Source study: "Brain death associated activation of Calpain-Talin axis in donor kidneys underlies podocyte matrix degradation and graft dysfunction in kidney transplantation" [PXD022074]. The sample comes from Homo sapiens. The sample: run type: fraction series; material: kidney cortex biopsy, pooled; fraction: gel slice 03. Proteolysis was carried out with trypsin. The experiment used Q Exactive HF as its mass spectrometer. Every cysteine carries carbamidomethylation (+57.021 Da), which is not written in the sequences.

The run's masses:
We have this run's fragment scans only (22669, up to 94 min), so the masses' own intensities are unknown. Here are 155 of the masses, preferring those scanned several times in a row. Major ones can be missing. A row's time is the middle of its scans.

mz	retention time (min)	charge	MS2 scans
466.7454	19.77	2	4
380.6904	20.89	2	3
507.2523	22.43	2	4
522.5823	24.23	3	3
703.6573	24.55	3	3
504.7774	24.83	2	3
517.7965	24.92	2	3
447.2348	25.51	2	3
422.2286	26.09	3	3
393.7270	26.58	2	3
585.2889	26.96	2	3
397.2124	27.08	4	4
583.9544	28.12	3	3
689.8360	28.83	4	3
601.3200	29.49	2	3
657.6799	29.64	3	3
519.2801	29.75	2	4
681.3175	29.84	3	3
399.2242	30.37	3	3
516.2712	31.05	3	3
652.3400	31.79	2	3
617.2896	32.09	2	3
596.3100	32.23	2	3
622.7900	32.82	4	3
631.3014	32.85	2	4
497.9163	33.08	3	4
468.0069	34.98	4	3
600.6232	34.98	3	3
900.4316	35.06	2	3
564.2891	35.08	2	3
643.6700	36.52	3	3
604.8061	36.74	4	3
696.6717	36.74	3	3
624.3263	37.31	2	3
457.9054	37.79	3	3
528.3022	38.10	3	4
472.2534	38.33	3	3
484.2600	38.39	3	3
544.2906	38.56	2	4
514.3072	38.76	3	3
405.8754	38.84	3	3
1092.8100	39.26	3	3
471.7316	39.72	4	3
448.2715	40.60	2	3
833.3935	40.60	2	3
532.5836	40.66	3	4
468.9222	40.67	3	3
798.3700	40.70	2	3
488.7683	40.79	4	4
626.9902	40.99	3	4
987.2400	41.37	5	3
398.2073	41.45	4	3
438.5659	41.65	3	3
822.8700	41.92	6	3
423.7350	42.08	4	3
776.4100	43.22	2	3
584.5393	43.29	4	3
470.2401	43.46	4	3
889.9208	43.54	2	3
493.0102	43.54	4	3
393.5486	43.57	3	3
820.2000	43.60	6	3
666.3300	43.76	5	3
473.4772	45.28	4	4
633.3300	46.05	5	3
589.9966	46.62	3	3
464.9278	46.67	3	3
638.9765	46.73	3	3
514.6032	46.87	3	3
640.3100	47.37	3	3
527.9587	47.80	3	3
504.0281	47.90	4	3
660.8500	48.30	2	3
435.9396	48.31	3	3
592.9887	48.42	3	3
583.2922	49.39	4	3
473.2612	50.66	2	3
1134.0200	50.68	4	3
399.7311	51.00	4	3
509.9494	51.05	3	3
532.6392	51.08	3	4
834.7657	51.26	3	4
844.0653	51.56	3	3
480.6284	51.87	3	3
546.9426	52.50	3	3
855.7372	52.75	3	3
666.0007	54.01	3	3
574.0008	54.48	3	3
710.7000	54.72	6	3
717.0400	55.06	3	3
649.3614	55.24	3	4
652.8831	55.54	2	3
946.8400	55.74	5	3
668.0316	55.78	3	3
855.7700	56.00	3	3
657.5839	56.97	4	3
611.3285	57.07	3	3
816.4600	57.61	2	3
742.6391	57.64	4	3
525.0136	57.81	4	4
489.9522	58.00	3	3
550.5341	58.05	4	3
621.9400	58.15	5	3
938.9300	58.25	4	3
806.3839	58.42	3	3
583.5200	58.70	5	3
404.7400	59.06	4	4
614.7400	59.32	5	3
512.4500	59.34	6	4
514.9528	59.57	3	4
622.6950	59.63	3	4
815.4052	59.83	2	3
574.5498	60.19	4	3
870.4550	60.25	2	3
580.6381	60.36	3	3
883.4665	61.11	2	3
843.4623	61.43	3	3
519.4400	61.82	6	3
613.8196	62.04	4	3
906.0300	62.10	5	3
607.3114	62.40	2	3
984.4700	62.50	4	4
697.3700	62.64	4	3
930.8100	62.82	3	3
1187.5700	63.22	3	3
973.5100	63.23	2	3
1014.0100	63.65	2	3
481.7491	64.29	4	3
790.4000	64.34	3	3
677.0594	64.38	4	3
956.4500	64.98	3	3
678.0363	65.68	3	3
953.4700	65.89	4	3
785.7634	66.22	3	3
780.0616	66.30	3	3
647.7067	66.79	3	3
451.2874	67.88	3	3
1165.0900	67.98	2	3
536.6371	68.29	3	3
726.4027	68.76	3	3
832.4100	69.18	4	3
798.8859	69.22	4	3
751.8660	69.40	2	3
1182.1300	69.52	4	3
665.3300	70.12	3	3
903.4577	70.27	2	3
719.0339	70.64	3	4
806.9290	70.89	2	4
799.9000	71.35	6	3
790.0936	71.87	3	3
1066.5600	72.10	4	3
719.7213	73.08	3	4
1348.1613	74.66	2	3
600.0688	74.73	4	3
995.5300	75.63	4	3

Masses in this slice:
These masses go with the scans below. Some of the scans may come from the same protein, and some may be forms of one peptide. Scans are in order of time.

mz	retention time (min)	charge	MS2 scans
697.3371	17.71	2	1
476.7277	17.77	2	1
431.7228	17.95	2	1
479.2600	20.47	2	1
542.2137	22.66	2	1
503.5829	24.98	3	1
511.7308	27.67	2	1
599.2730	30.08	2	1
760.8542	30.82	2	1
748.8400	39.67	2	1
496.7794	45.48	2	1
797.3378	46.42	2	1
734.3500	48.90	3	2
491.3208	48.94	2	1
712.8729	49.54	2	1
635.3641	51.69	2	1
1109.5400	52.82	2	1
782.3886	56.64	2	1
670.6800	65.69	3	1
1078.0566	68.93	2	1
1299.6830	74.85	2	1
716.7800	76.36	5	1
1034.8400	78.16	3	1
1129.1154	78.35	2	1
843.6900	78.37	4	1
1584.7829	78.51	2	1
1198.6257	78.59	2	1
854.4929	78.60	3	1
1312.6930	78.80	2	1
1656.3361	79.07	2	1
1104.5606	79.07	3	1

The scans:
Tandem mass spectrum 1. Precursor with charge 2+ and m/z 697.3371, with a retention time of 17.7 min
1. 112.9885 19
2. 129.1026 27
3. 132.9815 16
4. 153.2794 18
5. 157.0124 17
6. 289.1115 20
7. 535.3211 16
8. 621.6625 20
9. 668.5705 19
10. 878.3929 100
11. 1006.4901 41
Candidate peptides:
- SSNVKNENTSGTR - 90%
Source protein: Dual E2 ubiquitin-conjugating enzyme/E3 ubiquitin-protein ligase BIRC6 (BIRC6, Q9NR09)
Fragment annotation:
- b3, 289.1115
- y8, 878.3929
- y9, 1006.4901

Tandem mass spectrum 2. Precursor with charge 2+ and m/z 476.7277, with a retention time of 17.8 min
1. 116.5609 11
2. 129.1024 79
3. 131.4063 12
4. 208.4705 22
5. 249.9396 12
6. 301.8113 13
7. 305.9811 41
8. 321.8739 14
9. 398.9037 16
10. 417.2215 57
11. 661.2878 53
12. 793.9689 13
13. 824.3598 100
Candidate peptides:
- KYEDNQR - 99%
Source protein: Laminin subunit beta-1 (LAMB1, P07942)
Fragment annotation:
- y3, 417.2215
- y5, 661.2878
- y6, 824.3598

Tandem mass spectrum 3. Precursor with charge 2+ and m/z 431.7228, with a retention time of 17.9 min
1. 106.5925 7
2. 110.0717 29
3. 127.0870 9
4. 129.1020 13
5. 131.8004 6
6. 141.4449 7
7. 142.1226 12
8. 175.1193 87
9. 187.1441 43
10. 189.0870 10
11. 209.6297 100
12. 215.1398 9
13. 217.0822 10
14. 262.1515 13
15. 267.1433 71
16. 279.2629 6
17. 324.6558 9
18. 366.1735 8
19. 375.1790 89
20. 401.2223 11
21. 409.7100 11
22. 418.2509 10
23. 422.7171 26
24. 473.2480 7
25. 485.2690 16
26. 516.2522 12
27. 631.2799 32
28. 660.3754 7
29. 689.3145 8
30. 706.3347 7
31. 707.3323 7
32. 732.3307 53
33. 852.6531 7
Candidate peptides: no peptide assigned

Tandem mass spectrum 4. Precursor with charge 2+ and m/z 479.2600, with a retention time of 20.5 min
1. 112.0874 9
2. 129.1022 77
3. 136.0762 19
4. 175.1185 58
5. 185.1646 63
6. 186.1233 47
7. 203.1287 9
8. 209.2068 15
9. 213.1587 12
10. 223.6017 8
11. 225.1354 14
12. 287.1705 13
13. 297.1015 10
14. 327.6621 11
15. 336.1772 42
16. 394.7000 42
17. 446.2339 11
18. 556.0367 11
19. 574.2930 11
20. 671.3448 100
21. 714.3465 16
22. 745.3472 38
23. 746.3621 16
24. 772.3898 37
Candidate peptides:
- GKTPQVGDR - 99%
Source protein: Cell division cycle and apoptosis regulator protein 1 (CCAR1, Q8IX12)
Fragment annotation:
- Imm-R-NH3, 112.0874
- y1, 175.1185
- b2, 186.1233
- b3, 287.1705
- y6-NH3 2+, 327.6621
- y6 2+, 336.1772
- y4, 446.2339
- y5, 574.2930
- y6, 671.3448
- y7, 772.3898

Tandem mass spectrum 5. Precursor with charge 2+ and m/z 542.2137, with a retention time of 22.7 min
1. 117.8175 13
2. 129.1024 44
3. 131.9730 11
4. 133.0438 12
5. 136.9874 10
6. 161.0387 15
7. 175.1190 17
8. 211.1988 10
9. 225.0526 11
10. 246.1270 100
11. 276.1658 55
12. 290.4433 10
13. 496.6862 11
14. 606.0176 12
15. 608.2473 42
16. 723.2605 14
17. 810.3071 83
Candidate peptides:
- CLSDGCDTR - 99%
Source protein: Zinc finger ZZ-type and EF-hand domain-containing protein 1 (ZZEF1, O43149)
Fragment annotation:
- a1, 133.0438
- y1, 175.1190
- a2, 246.1270
- y2, 276.1658
- y5, 608.2473
- y6, 723.2605
- y7, 810.3071

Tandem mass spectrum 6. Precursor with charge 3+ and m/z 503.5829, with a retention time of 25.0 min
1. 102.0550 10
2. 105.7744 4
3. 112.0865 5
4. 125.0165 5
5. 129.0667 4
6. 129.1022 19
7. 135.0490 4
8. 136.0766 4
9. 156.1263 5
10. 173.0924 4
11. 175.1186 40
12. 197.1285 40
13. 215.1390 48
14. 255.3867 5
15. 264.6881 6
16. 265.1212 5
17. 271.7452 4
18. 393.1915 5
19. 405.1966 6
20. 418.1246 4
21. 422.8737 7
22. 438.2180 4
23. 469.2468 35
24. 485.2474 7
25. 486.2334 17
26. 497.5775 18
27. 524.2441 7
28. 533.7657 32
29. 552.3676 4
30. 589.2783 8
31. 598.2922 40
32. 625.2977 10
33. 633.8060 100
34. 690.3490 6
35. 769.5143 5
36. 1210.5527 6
Candidate peptides:
- ELAEEKREGYER - 99%
Source protein: Ferritin light chain (FTL, P02792)
Fragment annotation:
- a1, 102.0550
- Imm-R-NH3, 112.0865
- Imm-Y, 136.0766
- y1, 175.1186
- a2, 215.1390
- y6 2+, 405.1966
- y10 3+, 422.8737
- y7 2+, 469.2468
- precursor-H2O 3+, 497.5775
- y4, 524.2441
- y8 2+, 533.7657
- y9-H2O 2+, 589.2783
- y9 2+, 598.2922
- y10-NH3 2+, 625.2977
- y10 2+, 633.8060
- y11 2+, 690.3490

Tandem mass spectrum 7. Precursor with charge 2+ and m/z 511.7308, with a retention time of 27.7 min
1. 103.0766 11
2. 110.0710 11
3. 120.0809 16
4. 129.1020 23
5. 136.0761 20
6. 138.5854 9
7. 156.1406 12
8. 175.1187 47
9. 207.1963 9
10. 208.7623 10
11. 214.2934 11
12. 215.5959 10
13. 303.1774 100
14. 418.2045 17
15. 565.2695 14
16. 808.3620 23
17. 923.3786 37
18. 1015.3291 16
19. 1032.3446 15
Candidate peptides:
- VDNEFDQR - 99%
Source protein: Cytoplasmic dynein 1 heavy chain 1 (DYNC1H1, Q14204)
Fragment annotation:
- Imm-F, 120.0809
- y1, 175.1187
- y2, 303.1774
- y3, 418.2045
- y4, 565.2695
- y6, 808.3620
- y7, 923.3786

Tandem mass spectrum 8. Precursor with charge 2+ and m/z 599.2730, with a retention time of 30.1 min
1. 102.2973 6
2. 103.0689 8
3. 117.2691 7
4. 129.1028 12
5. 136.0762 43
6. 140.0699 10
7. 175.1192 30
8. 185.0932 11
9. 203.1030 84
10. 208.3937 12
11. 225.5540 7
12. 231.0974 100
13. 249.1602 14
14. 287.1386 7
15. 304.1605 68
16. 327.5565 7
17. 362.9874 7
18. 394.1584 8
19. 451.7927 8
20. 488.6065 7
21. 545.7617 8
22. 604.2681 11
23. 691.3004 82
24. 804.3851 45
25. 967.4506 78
Candidate peptides:
- TEYLSNADER - 99%
Source protein: Cytoplasmic dynein 1 heavy chain 1 (DYNC1H1, Q14204)
Fragment annotation:
- Imm-Y, 136.0762
- y1, 175.1192
- a2, 203.1030
- b2, 231.0974
- y2-NH3, 287.1386
- y2, 304.1605
- b3, 394.1584
- y5, 604.2681
- y6, 691.3004
- y7, 804.3851
- y8, 967.4506

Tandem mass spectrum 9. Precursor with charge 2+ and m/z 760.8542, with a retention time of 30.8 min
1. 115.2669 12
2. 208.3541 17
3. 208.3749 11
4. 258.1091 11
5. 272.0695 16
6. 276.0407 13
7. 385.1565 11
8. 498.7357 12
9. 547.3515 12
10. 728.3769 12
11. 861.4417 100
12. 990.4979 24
Candidate peptides:
- EGALCEENMRGVR - 90%
Source protein: Elongation factor 2 (EEF2, P13639)
Fragment annotation:
- b3, 258.1091
- y7, 861.4417
- y8, 990.4979

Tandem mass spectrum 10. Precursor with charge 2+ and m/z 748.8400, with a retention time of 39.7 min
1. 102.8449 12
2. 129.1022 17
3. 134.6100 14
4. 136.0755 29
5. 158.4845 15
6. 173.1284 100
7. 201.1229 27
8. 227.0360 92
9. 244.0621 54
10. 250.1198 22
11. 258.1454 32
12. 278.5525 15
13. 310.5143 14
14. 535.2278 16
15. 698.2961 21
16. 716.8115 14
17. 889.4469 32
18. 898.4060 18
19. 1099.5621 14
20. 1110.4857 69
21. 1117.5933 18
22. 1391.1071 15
Candidate peptides:
- SIGEPDSLYGCGGGK - 90%
Source protein: Serine-protein kinase ATM (ATM, Q13315)
Fragment annotation:
- y1-H2O, 129.1022
- Imm-Y, 136.0755
- a2, 173.1284
- b2, 201.1229
- b3, 258.1454
- y6, 535.2278
- y7, 698.2961
- y9, 898.4060
- y11, 1110.4857

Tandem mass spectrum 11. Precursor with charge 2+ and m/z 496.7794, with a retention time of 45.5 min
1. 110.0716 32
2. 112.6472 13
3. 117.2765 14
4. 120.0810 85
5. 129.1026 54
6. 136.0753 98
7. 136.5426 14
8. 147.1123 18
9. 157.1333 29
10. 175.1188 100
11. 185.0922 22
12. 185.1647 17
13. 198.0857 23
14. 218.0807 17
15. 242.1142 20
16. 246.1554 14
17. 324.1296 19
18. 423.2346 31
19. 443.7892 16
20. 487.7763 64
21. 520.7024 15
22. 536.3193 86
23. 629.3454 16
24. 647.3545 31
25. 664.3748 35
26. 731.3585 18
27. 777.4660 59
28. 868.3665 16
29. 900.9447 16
Candidate peptides:
- QSLQLTFR - 99%
Source protein: Zinc finger ZZ-type and EF-hand domain-containing protein 1 (ZZEF1, O43149)
Fragment annotation:
- Imm-F, 120.0810
- y1, 175.1188
- b2-H2O, 198.0857
- y3, 423.2346
- precursor-H2O 2+, 487.7763
- y4, 536.3193
- y5-NH3, 647.3545
- y5, 664.3748
- y6, 777.4660

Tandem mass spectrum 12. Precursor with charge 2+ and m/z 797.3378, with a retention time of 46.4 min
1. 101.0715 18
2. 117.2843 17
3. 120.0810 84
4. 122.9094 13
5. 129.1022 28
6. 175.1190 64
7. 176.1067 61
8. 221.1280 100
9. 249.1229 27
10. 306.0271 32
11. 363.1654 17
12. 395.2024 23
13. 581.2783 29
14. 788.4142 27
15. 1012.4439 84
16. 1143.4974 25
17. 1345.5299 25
Candidate peptides:
- FTSDMSNTEWGYR - 99%
Source protein: Zinc finger ZZ-type and EF-hand domain-containing protein 1 (ZZEF1, O43149)
Fragment annotation:
- Imm-F, 120.0810
- y1, 175.1190
- a2, 221.1280
- b2, 249.1229
- y3, 395.2024
- y4, 581.2783
- y8, 1012.4439
- y9, 1143.4974
- y11, 1345.5299

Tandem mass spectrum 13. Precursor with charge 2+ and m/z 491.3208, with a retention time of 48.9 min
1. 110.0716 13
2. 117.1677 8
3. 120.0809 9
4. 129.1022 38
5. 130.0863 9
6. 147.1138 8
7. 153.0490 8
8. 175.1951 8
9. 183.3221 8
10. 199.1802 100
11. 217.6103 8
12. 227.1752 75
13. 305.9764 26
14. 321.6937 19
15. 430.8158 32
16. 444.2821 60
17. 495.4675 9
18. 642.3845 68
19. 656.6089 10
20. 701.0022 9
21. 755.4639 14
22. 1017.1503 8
Candidate peptides:
- LLLPTPTVK - 85%
Source protein: Cell division cycle and apoptosis regulator protein 1 (CCAR1, Q8IX12)
Fragment annotation:
- y1-H2O, 129.1022
- y1-NH3, 130.0863
- y1, 147.1138
- a2, 199.1802
- b2, 227.1752
- y6 2+, 321.6937
- y4, 444.2821
- y6, 642.3845
- y7, 755.4639

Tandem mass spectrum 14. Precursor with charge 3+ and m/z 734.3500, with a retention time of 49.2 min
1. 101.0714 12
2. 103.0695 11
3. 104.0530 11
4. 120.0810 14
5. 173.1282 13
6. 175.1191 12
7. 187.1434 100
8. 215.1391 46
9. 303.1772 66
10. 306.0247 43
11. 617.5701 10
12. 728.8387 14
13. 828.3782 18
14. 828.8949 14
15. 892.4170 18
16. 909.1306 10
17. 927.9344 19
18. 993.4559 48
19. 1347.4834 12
Candidate peptides:
- TLMAQSIYGGRVDNEFDQR as its M+1 isotope - 90%
Source protein: Cytoplasmic dynein 1 heavy chain 1 (DYNC1H1, Q14204)
Fragment annotation:
- Imm-Q, 101.0714
- Imm-M, 104.0530
- Imm-F, 120.0810
- y1, 175.1191
- a2, 187.1434
- b2, 215.1391
- y2, 303.1772
- y14 2+, 828.3782
- y15 2+, 892.4170
- y16 2+, 927.9344
- y17 2+, 993.4559

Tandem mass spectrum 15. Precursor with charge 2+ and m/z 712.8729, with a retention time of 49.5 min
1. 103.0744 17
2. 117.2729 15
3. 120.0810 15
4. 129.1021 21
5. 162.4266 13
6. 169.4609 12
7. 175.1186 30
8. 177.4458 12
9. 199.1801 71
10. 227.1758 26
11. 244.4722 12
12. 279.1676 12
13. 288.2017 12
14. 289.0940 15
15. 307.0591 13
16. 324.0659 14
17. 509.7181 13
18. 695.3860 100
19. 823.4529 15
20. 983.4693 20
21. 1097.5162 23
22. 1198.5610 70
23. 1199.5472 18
Candidate peptides:
- ILTNCQPYFIR - 99%
Source protein: Unconventional myosin-VIIb (MYO7B, Q6PIF6)
Fragment annotation:
- Imm-F, 120.0810
- y1, 175.1186
- a2, 199.1801
- b2, 227.1758
- y2, 288.2017
- internal CQ, 289.0940
- y5, 695.3860
- y6, 823.4529
- y7, 983.4693
- y8, 1097.5162
- y9, 1198.5610

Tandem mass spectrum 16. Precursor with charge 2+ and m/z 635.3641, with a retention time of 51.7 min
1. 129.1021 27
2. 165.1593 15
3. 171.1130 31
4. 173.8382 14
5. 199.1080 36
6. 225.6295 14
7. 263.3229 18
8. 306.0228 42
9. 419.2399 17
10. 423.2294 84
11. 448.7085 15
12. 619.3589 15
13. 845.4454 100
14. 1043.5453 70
Candidate peptides:
- ILPTPETVPFR - 90%
Source protein: Serine-protein kinase ATM (ATM, Q13315)
Fragment annotation:
- internal PT-CO, 171.1130
- internal PT, 199.1080
- y3, 419.2399
- y7 2+, 423.2294
- y5, 619.3589
- y7, 845.4454
- y9, 1043.5453

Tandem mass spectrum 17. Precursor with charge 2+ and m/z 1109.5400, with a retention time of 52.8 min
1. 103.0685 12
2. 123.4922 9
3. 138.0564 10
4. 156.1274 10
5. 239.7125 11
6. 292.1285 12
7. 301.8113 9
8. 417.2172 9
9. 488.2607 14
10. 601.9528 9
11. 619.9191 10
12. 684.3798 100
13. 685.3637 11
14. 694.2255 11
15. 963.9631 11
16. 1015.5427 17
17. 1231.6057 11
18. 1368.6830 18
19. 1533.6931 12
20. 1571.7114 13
Candidate peptides:
- GFSLELSDHSETMVPVAGQGR as its M+1 isotope - 90%
Source protein: Low-density lipoprotein receptor-related protein 2 (LRP2, P98164)
Fragment annotation:
- b3, 292.1285
- y4, 417.2172
- y5, 488.2607
- y7, 684.3798
- y10, 1015.5427
- y12, 1231.6057
- y13, 1368.6830
- b14, 1533.6931

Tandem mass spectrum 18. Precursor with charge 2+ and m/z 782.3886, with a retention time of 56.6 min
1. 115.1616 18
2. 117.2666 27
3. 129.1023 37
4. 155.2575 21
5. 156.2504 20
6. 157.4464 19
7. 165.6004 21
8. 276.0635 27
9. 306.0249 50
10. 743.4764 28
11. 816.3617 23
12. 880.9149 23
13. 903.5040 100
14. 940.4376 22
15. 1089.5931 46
Candidate peptides:
- DTEESVCGATLLLR - 60%
Source protein: Zinc finger ZZ-type and EF-hand domain-containing protein 1 (ZZEF1, O43149), if the peptide is right
Fragment annotation:
- y7, 743.4764
- y8, 903.5040
- y10, 1089.5931

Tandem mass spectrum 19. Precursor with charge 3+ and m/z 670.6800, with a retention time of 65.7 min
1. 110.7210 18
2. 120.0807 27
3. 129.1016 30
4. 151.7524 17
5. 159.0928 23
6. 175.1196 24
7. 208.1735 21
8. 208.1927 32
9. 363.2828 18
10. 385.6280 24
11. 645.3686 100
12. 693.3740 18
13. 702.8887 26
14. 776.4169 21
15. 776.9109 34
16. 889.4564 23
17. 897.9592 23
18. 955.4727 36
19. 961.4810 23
Candidate peptides:
- VDNEFDQRLLNTFLER as its M+1 isotope - 90%
Source protein: Cytoplasmic dynein 1 heavy chain 1 (DYNC1H1, Q14204)
Fragment annotation:
- Imm-F, 120.0807
- y1, 175.1196
- y10 2+, 645.3686
- y11 2+, 702.8887
- y12 2+, 776.4169
- y14 2+, 897.9592
- y15 2+, 955.4727

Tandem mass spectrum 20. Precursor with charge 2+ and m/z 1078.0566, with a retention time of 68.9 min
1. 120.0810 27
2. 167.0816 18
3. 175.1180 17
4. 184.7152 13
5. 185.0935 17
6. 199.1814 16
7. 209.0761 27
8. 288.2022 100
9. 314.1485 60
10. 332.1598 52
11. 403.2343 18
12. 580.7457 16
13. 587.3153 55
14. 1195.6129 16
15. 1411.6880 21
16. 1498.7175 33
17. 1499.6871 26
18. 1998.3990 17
Candidate peptides:
- LLPSFVSSENAFYLSPDIR - 90%
Source protein: Collagen alpha-3(VI) chain (COL6A3, P12111)
Fragment annotation:
- Imm-F, 120.0810
- internal PS-H2O, 167.0816
- y1, 175.1180
- internal PS, 185.0935
- a2, 199.1814
- y2, 288.2022
- internal PSF-H2O, 314.1485
- internal PSF, 332.1598
- y3, 403.2343
- y5, 587.3153
- y10, 1195.6129
- y12, 1411.6880
- y13, 1498.7175

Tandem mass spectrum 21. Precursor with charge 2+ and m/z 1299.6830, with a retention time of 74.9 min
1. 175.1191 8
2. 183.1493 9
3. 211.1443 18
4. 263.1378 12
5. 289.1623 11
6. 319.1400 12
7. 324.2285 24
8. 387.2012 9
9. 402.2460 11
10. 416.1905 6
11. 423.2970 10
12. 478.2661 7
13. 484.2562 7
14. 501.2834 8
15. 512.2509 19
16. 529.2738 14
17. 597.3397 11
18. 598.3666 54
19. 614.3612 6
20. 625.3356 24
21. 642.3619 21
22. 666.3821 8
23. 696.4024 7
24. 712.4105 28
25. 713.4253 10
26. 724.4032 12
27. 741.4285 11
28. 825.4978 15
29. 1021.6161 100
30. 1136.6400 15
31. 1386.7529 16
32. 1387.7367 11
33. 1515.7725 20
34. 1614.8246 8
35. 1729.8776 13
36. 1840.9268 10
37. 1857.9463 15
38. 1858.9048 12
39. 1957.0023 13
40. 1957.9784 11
Candidate peptides:
- FGNPLLVQDVESYDPVLNPVLNR - 99%
Source protein: Cytoplasmic dynein 1 heavy chain 1 (DYNC1H1, Q14204)
Fragment annotation:
- y1, 175.1191
- internal PL-CO, 183.1493
- internal PL, 211.1443
- y2, 289.1623
- b3, 319.1400
- internal PLL, 324.2285
- y3, 402.2460
- b4, 416.1905
- internal PLLV, 423.2970
- a5, 501.2834
- b5-NH3, 512.2509
- b5, 529.2738
- y5, 598.3666
- b6-NH3, 625.3356
- b6, 642.3619
- internal PLLVQD, 666.3821
- y6, 712.4105
- b7-NH3, 724.4032
- b7, 741.4285
- y7, 825.4978
- y9, 1021.6161
- y10, 1136.6400
- y13, 1515.7725
- y15, 1729.8776
- y16, 1857.9463
- y17, 1957.0023

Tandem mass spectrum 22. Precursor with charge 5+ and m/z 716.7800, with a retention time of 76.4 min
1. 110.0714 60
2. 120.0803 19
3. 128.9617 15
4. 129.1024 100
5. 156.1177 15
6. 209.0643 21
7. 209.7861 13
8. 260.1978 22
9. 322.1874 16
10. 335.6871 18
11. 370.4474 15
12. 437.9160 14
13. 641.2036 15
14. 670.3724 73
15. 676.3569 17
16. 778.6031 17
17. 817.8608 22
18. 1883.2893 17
Candidate peptides:
- ALHYGRECANGYLELLDHVLLTLQKPSPELK as its M+2 isotope - 25%
- ALHYGRECAN[Deamidated]GYLELLDHVLLTLQKPSPELK as its M+1 isotope - 20%
- ALHYGRECANGYLELLDHVLLTLQ[Deamidated]KPSPELK as its M+1 isotope - 10%
Either deamidation, or the instrument picked a heavier isotope.
Source protein: Talin-1 (TLN1, Q9Y490), if the peptide is right
Fragment annotation (first sequence):
- Imm-H, 110.0714
- y1-H2O, 129.1024
- y2, 260.1978
- b3, 322.1874
- y6 2+, 335.6871
- y6, 670.3724
- b14 2+, 817.8608

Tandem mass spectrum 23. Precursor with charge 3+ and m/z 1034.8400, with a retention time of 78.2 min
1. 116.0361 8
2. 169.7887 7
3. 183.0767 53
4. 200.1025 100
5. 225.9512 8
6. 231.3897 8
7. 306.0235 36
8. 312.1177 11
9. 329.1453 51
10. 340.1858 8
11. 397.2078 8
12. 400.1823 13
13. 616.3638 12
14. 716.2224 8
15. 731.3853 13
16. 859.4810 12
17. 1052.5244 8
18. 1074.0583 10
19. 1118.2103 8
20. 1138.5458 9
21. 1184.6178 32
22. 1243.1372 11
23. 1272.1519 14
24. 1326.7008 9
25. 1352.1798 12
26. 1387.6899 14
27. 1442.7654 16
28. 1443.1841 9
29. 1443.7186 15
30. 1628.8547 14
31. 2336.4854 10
Candidate peptides:
- AQEACGPLEMDSALSVVQN[Deamidated]LEKDLQEVK - 45%
- AQEACGPLEMDSALSVVQ[Deamidated]NLEKDLQEVK - 15%
Positional isomers that this scan does not fully resolve.
Source protein: Talin-1 (TLN1, Q9Y490), if the peptide is right
Fragment annotation (first sequence):
- b2-NH3, 183.0767
- b2, 200.1025
- b3-NH3, 312.1177
- b3, 329.1453
- internal PLE, 340.1858
- internal GPLE, 397.2078
- b4, 400.1823
- y5, 616.3638
- y6, 731.3853
- y7, 859.4810
- y19 2+, 1074.0583
- y23 2+, 1272.1519
- y11-H2O, 1326.7008
- y24 2+, 1352.1798
- y25 2+, 1387.6899
- y26-H2O 2+, 1443.1841
- y26-NH3 2+, 1443.7186

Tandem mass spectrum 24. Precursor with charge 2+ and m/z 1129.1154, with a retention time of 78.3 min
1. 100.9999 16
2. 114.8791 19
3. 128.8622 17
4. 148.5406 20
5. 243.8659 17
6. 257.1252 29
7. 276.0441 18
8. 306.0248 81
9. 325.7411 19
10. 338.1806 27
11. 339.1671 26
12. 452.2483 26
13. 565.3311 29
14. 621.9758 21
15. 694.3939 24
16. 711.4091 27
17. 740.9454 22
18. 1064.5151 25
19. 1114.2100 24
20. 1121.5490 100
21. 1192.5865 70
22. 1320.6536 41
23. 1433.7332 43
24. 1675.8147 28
Candidate peptides:
- QQVLLELLQAGGIVQFEESR - 90%
Source protein: Vacuolar protein sorting-associated protein 8 homolog (VPS8, Q8N3P4)
Fragment annotation:
- b2, 257.1252
- b3-H2O, 338.1806
- b3-NH3, 339.1671
- b4-NH3, 452.2483
- b5-NH3, 565.3311
- b6, 711.4091
- y10, 1121.5490
- y11, 1192.5865
- y12, 1320.6536
- y13, 1433.7332

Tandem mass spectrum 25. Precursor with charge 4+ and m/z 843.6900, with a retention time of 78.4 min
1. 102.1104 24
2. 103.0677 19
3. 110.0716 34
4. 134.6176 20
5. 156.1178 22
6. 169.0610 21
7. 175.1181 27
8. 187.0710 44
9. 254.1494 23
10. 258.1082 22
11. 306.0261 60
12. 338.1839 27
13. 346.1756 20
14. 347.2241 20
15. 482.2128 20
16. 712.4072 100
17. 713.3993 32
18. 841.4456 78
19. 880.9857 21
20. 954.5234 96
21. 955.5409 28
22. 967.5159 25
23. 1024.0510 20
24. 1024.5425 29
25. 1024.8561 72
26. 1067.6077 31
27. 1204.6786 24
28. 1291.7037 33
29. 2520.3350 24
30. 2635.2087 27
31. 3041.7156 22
Candidate peptides:
- EGISQEALHTQMLTAVQ[Deamidated]EISHLIEPLANAAR - 40%
- EGISQEALHTQMLTAVQEISHLIEPLANAAR as its M+1 isotope - 25%
Either deamidation, or the instrument picked a heavier isotope.
Source protein: Talin-1 (TLN1, Q9Y490), if the peptide is right
Fragment annotation (first sequence):
- Imm-H, 110.0716
- b2-H2O, 169.0610
- y1, 175.1181
- b2, 187.0710
- internal QE, 258.1082
- internal MLT, 346.1756
- y7, 712.4072
- y8, 841.4456
- y9, 954.5234
- y18 2+, 967.5159
- y19 2+, 1024.0510
- y28 3+, 1024.8561
- y10, 1067.6077
- y11, 1204.6786
- y12, 1291.7037

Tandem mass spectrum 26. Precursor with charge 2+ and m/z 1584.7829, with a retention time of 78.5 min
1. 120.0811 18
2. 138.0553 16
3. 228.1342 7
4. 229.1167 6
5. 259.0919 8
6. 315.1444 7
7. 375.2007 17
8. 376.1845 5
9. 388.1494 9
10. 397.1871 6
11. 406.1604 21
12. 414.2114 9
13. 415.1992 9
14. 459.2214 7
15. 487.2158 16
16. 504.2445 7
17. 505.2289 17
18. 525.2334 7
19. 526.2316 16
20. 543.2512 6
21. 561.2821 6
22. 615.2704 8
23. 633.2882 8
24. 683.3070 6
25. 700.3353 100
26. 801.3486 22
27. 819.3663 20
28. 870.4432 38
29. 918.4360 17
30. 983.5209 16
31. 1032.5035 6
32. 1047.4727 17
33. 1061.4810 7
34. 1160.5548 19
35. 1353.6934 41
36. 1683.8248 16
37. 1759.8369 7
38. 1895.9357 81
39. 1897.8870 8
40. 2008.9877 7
Candidate peptides:
- EEFVQWVELLPDTQTPSWLGLPNNAER - 99%
Source protein: Cytoplasmic dynein 1 heavy chain 1 (DYNC1H1, Q14204)
Fragment annotation:
- Imm-F, 120.0811
- internal VQ, 228.1342
- internal VE, 229.1167
- b2, 259.0919
- internal QW, 315.1444
- y3, 375.2007
- internal EFV, 376.1845
- b3-H2O, 388.1494
- internal WVE-H2O, 397.1871
- b3, 406.1604
- internal VQW, 414.2114
- internal WVE, 415.1992
- b4-H2O, 487.2158
- internal EFVQ, 504.2445
- b4, 505.2289
- internal FVQW, 561.2821
- b5-H2O, 615.2704
- b5, 633.2882
- y6-NH3, 683.3070
- y6, 700.3353
- b6-H2O, 801.3486
- b6, 819.3663
- y8, 870.4432
- b7, 918.4360
- y9, 983.5209
- b8, 1047.4727
- b9, 1160.5548
- y12, 1353.6934
- y15, 1683.8248
- y17, 1895.9357
- y18, 2008.9877

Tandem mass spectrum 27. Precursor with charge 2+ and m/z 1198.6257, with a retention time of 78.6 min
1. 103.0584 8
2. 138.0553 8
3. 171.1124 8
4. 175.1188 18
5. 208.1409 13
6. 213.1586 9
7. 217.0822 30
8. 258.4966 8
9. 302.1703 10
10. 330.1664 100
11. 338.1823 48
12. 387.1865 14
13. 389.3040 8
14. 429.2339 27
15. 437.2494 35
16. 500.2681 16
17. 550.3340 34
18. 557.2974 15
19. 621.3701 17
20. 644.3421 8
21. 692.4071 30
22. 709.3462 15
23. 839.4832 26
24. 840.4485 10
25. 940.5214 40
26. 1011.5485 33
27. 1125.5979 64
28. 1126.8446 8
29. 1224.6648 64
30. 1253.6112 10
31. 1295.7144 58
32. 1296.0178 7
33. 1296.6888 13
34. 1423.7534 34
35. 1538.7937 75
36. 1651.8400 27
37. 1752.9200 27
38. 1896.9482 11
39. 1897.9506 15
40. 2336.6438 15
Candidate peptides:
- TDIVAGSTIDQAVNATFAALVYR - 99%
Source protein: Zinc finger ZZ-type and EF-hand domain-containing protein 1 (ZZEF1, O43149)
Fragment annotation:
- internal VA, 171.1124
- y1, 175.1188
- internal IV, 213.1586
- b2, 217.0822
- a3, 302.1703
- b3, 330.1664
- y2, 338.1823
- b4, 429.2339
- y3, 437.2494
- b5, 500.2681
- y4, 550.3340
- b6, 557.2974
- y5, 621.3701
- y6, 692.4071
- y7, 839.4832
- b9-H2O, 840.4485
- y8, 940.5214
- y9, 1011.5485
- y10, 1125.5979
- y11, 1224.6648
- y12, 1295.7144
- y13, 1423.7534
- y14, 1538.7937
- y16, 1752.9200
- y18, 1896.9482
- y18 13C, 1897.9506

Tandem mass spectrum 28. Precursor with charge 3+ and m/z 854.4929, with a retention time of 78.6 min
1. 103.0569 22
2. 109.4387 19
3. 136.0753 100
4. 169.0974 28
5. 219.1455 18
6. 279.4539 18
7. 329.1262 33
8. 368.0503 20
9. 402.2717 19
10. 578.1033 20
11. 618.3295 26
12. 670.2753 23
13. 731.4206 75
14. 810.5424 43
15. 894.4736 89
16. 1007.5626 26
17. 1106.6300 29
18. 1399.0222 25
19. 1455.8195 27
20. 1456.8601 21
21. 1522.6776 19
Candidate peptides:
- HAQPALLYLVPACIGFPVLVALAK - 90%
Source protein: Signal peptide peptidase (HM13, Q8TCT9)
Fragment annotation:
- Imm-Y, 136.0753
- internal PA, 169.0974
- internal PAC, 329.1262
- y4, 402.2717
- b6, 618.3295
- b7, 731.4206
- y8, 810.5424
- b8, 894.4736
- b9, 1007.5626
- b10, 1106.6300
- y14, 1455.8195

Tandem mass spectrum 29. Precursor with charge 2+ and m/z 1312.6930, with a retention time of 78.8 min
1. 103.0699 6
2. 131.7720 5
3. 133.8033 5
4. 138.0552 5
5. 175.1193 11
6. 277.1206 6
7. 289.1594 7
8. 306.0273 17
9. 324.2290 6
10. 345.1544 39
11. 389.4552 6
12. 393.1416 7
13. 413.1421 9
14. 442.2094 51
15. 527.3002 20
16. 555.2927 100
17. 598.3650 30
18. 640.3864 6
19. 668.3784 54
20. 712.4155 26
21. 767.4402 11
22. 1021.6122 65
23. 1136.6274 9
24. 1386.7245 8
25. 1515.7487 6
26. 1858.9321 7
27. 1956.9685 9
Against scan 21, this peptide measures about 26.02 Da heavier. Shared peaks include scan 21's y1, y2, y5, y6, y9, y10 and y17. Shifted by that mass: scan 21's b3 to 345.1544, b4 to 442.2094, b5 to 555.2927, b6 to 668.3784, b7 to 767.4402.
Candidate peptides:
- [Delta:H(2)C(2)]-FGNPLLVQDVESYDPVLNPVLNR - 90%
Source protein: Cytoplasmic dynein 1 heavy chain 1 (DYNC1H1, Q14204)
Fragment annotation:
- y1, 175.1193
- y2, 289.1594
- internal PLL, 324.2290
- b3, 345.1544
- b4, 442.2094
- b5, 555.2927
- y5, 598.3650
- b6, 668.3784
- y6, 712.4155
- b7, 767.4402
- y9, 1021.6122
- y10, 1136.6274
- y12, 1386.7245
- y17, 1956.9685

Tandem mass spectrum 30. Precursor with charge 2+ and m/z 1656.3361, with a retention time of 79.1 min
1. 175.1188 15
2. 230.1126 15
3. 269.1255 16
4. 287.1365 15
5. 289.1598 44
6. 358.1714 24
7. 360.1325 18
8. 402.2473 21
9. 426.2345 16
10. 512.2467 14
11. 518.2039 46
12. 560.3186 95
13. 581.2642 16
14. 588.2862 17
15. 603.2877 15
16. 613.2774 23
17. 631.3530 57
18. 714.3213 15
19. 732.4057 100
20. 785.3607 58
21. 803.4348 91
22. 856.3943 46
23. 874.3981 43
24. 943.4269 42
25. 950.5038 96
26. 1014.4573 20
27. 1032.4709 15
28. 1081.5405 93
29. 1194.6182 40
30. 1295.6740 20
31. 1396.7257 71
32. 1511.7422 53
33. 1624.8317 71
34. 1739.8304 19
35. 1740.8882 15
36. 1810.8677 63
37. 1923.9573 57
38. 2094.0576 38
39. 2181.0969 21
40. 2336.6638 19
Candidate peptides:
- GTQACITAASAVSGIIADLDTTIMFATAGTLNR - 99%
Source protein: Talin-1 (TLN1, Q9Y490)
Fragment annotation:
- y1, 175.1188
- internal TQ, 230.1126
- b3-H2O, 269.1255
- b3, 287.1365
- y2, 289.1598
- b4, 358.1714
- internal QAC, 360.1325
- y3, 402.2473
- b5, 518.2039
- y5, 560.3186
- b6-H2O, 613.2774
- y6, 631.3530
- b7-H2O, 714.3213
- y7, 732.4057
- b8-H2O, 785.3607
- y8, 803.4348
- b9-H2O, 856.3943
- b9, 874.3981
- b10-H2O, 943.4269
- y9, 950.5038
- b11-H2O, 1014.4573
- b11, 1032.4709
- y10, 1081.5405
- y11, 1194.6182
- y12, 1295.6740
- y13, 1396.7257
- y14, 1511.7422
- y15, 1624.8317
- y16, 1739.8304
- y17, 1810.8677
- y18, 1923.9573
- y20, 2094.0576
- y21, 2181.0969

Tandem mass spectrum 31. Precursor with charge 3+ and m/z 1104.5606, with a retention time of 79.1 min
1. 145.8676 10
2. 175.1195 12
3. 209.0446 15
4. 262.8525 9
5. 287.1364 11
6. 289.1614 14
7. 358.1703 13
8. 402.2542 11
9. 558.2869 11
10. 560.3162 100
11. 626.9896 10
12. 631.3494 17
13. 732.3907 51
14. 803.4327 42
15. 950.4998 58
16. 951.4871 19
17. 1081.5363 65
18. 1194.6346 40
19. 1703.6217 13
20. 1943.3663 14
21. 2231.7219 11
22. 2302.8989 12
The same neutral mass as scan 30, in a different charge state and at about the same time. The peaks in common include that scan's y2, y5, y6, y7, y8, y9, y10 and y11.
Candidate peptides:
- GTQACITAASAVSGIIADLDTTIMFATAGTLNR - 90%
Source protein: Talin-1 (TLN1, Q9Y490)
Fragment annotation:
- y1, 175.1195
- b3, 287.1364
- y2, 289.1614
- b4, 358.1703
- y5, 560.3162
- y6, 631.3494
- y7, 732.3907
- y8, 803.4327
- y9, 950.4998
- y10, 1081.5363
- y11, 1194.6346

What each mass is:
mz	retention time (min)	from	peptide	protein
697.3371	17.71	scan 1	SSNVKNENTSGTR	BIRC6
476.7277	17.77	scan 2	KYEDNQR	LAMB1
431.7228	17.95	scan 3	unknown	-
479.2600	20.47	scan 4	GKTPQVGDR	CCAR1
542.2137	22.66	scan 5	CLSDGCDTR	ZZEF1
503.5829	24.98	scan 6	ELAEEKREGYER	FTL
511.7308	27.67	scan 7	VDNEFDQR	DYNC1H1
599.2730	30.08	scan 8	TEYLSNADER	DYNC1H1
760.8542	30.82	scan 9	EGALCEENMRGVR	EEF2
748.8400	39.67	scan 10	SIGEPDSLYGCGGGK	ATM
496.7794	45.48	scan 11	QSLQLTFR	ZZEF1
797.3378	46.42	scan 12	FTSDMSNTEWGYR	ZZEF1
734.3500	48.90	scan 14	TLMAQSIYGGRVDNEFDQR as its M+1 isotope	DYNC1H1
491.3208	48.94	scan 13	LLLPTPTVK	CCAR1
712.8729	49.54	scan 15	ILTNCQPYFIR	MYO7B
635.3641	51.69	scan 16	ILPTPETVPFR	ATM
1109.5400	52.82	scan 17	GFSLELSDHSETMVPVAGQGR as its M+1 isotope	LRP2
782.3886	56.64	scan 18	DTEESVCGATLLLR (uncertain)	ZZEF1, if the peptide is right
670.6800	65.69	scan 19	VDNEFDQRLLNTFLER as its M+1 isotope	DYNC1H1
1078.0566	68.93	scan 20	LLPSFVSSENAFYLSPDIR	COL6A3
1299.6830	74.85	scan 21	FGNPLLVQDVESYDPVLNPVLNR	DYNC1H1
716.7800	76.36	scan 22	ALHYGRECANGYLELLDHVLLTLQKPSPELK as its M+2 isotope (only a guess)	TLN1, if the peptide is right
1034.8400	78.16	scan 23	AQEACGPLEMDSALSVVQN[Deamidated]LEKDLQEVK (only a guess)	TLN1, if the peptide is right
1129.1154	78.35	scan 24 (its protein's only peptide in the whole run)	QQVLLELLQAGGIVQFEESR	VPS8 (rests on one peptide)
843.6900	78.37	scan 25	EGISQEALHTQMLTAVQ[Deamidated]EISHLIEPLANAAR (only a guess)	TLN1, if the peptide is right
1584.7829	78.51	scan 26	EEFVQWVELLPDTQTPSWLGLPNNAER	DYNC1H1
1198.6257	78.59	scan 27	TDIVAGSTIDQAVNATFAALVYR	ZZEF1
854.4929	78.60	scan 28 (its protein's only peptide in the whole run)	HAQPALLYLVPACIGFPVLVALAK	HM13 (rests on one peptide)
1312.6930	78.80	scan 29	[Delta:H(2)C(2)]-FGNPLLVQDVESYDPVLNPVLNR	DYNC1H1
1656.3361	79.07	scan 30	GTQACITAASAVSGIIADLDTTIMFATAGTLNR	TLN1
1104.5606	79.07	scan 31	GTQACITAASAVSGIIADLDTTIMFATAGTLNR	TLN1

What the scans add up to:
- Scans 4 and 13: 2 peptides of Cell division cycle and apoptosis regulator protein 1 (CCAR1, Q8IX12). These scans cover residues 177-185 and 1004-1012 of its 1150 residues.
- Scans 5, 11, 12 and 27: 4 peptides of Zinc finger ZZ-type and EF-hand domain-containing protein 1 (ZZEF1, O43149). These scans cover residues 364-372, 891-898, 1325-1347 and 2779-2791 of its 2961 residues. Scan 18 may belong here too.
- Scans 7, 8, 14, 19, 21, 26 and 29: 6 peptides of Cytoplasmic dynein 1 heavy chain 1 (DYNC1H1, Q14204). These scans cover residues 3550-3559, 3629-3651, 4245-4271 and 4303-4329 of its 4646 residues.
- Scans 10 and 16: 2 peptides of Serine-protein kinase ATM (ATM, Q13315). These scans cover residues 2011-2025 and 2899-2909 of its 3056 residues.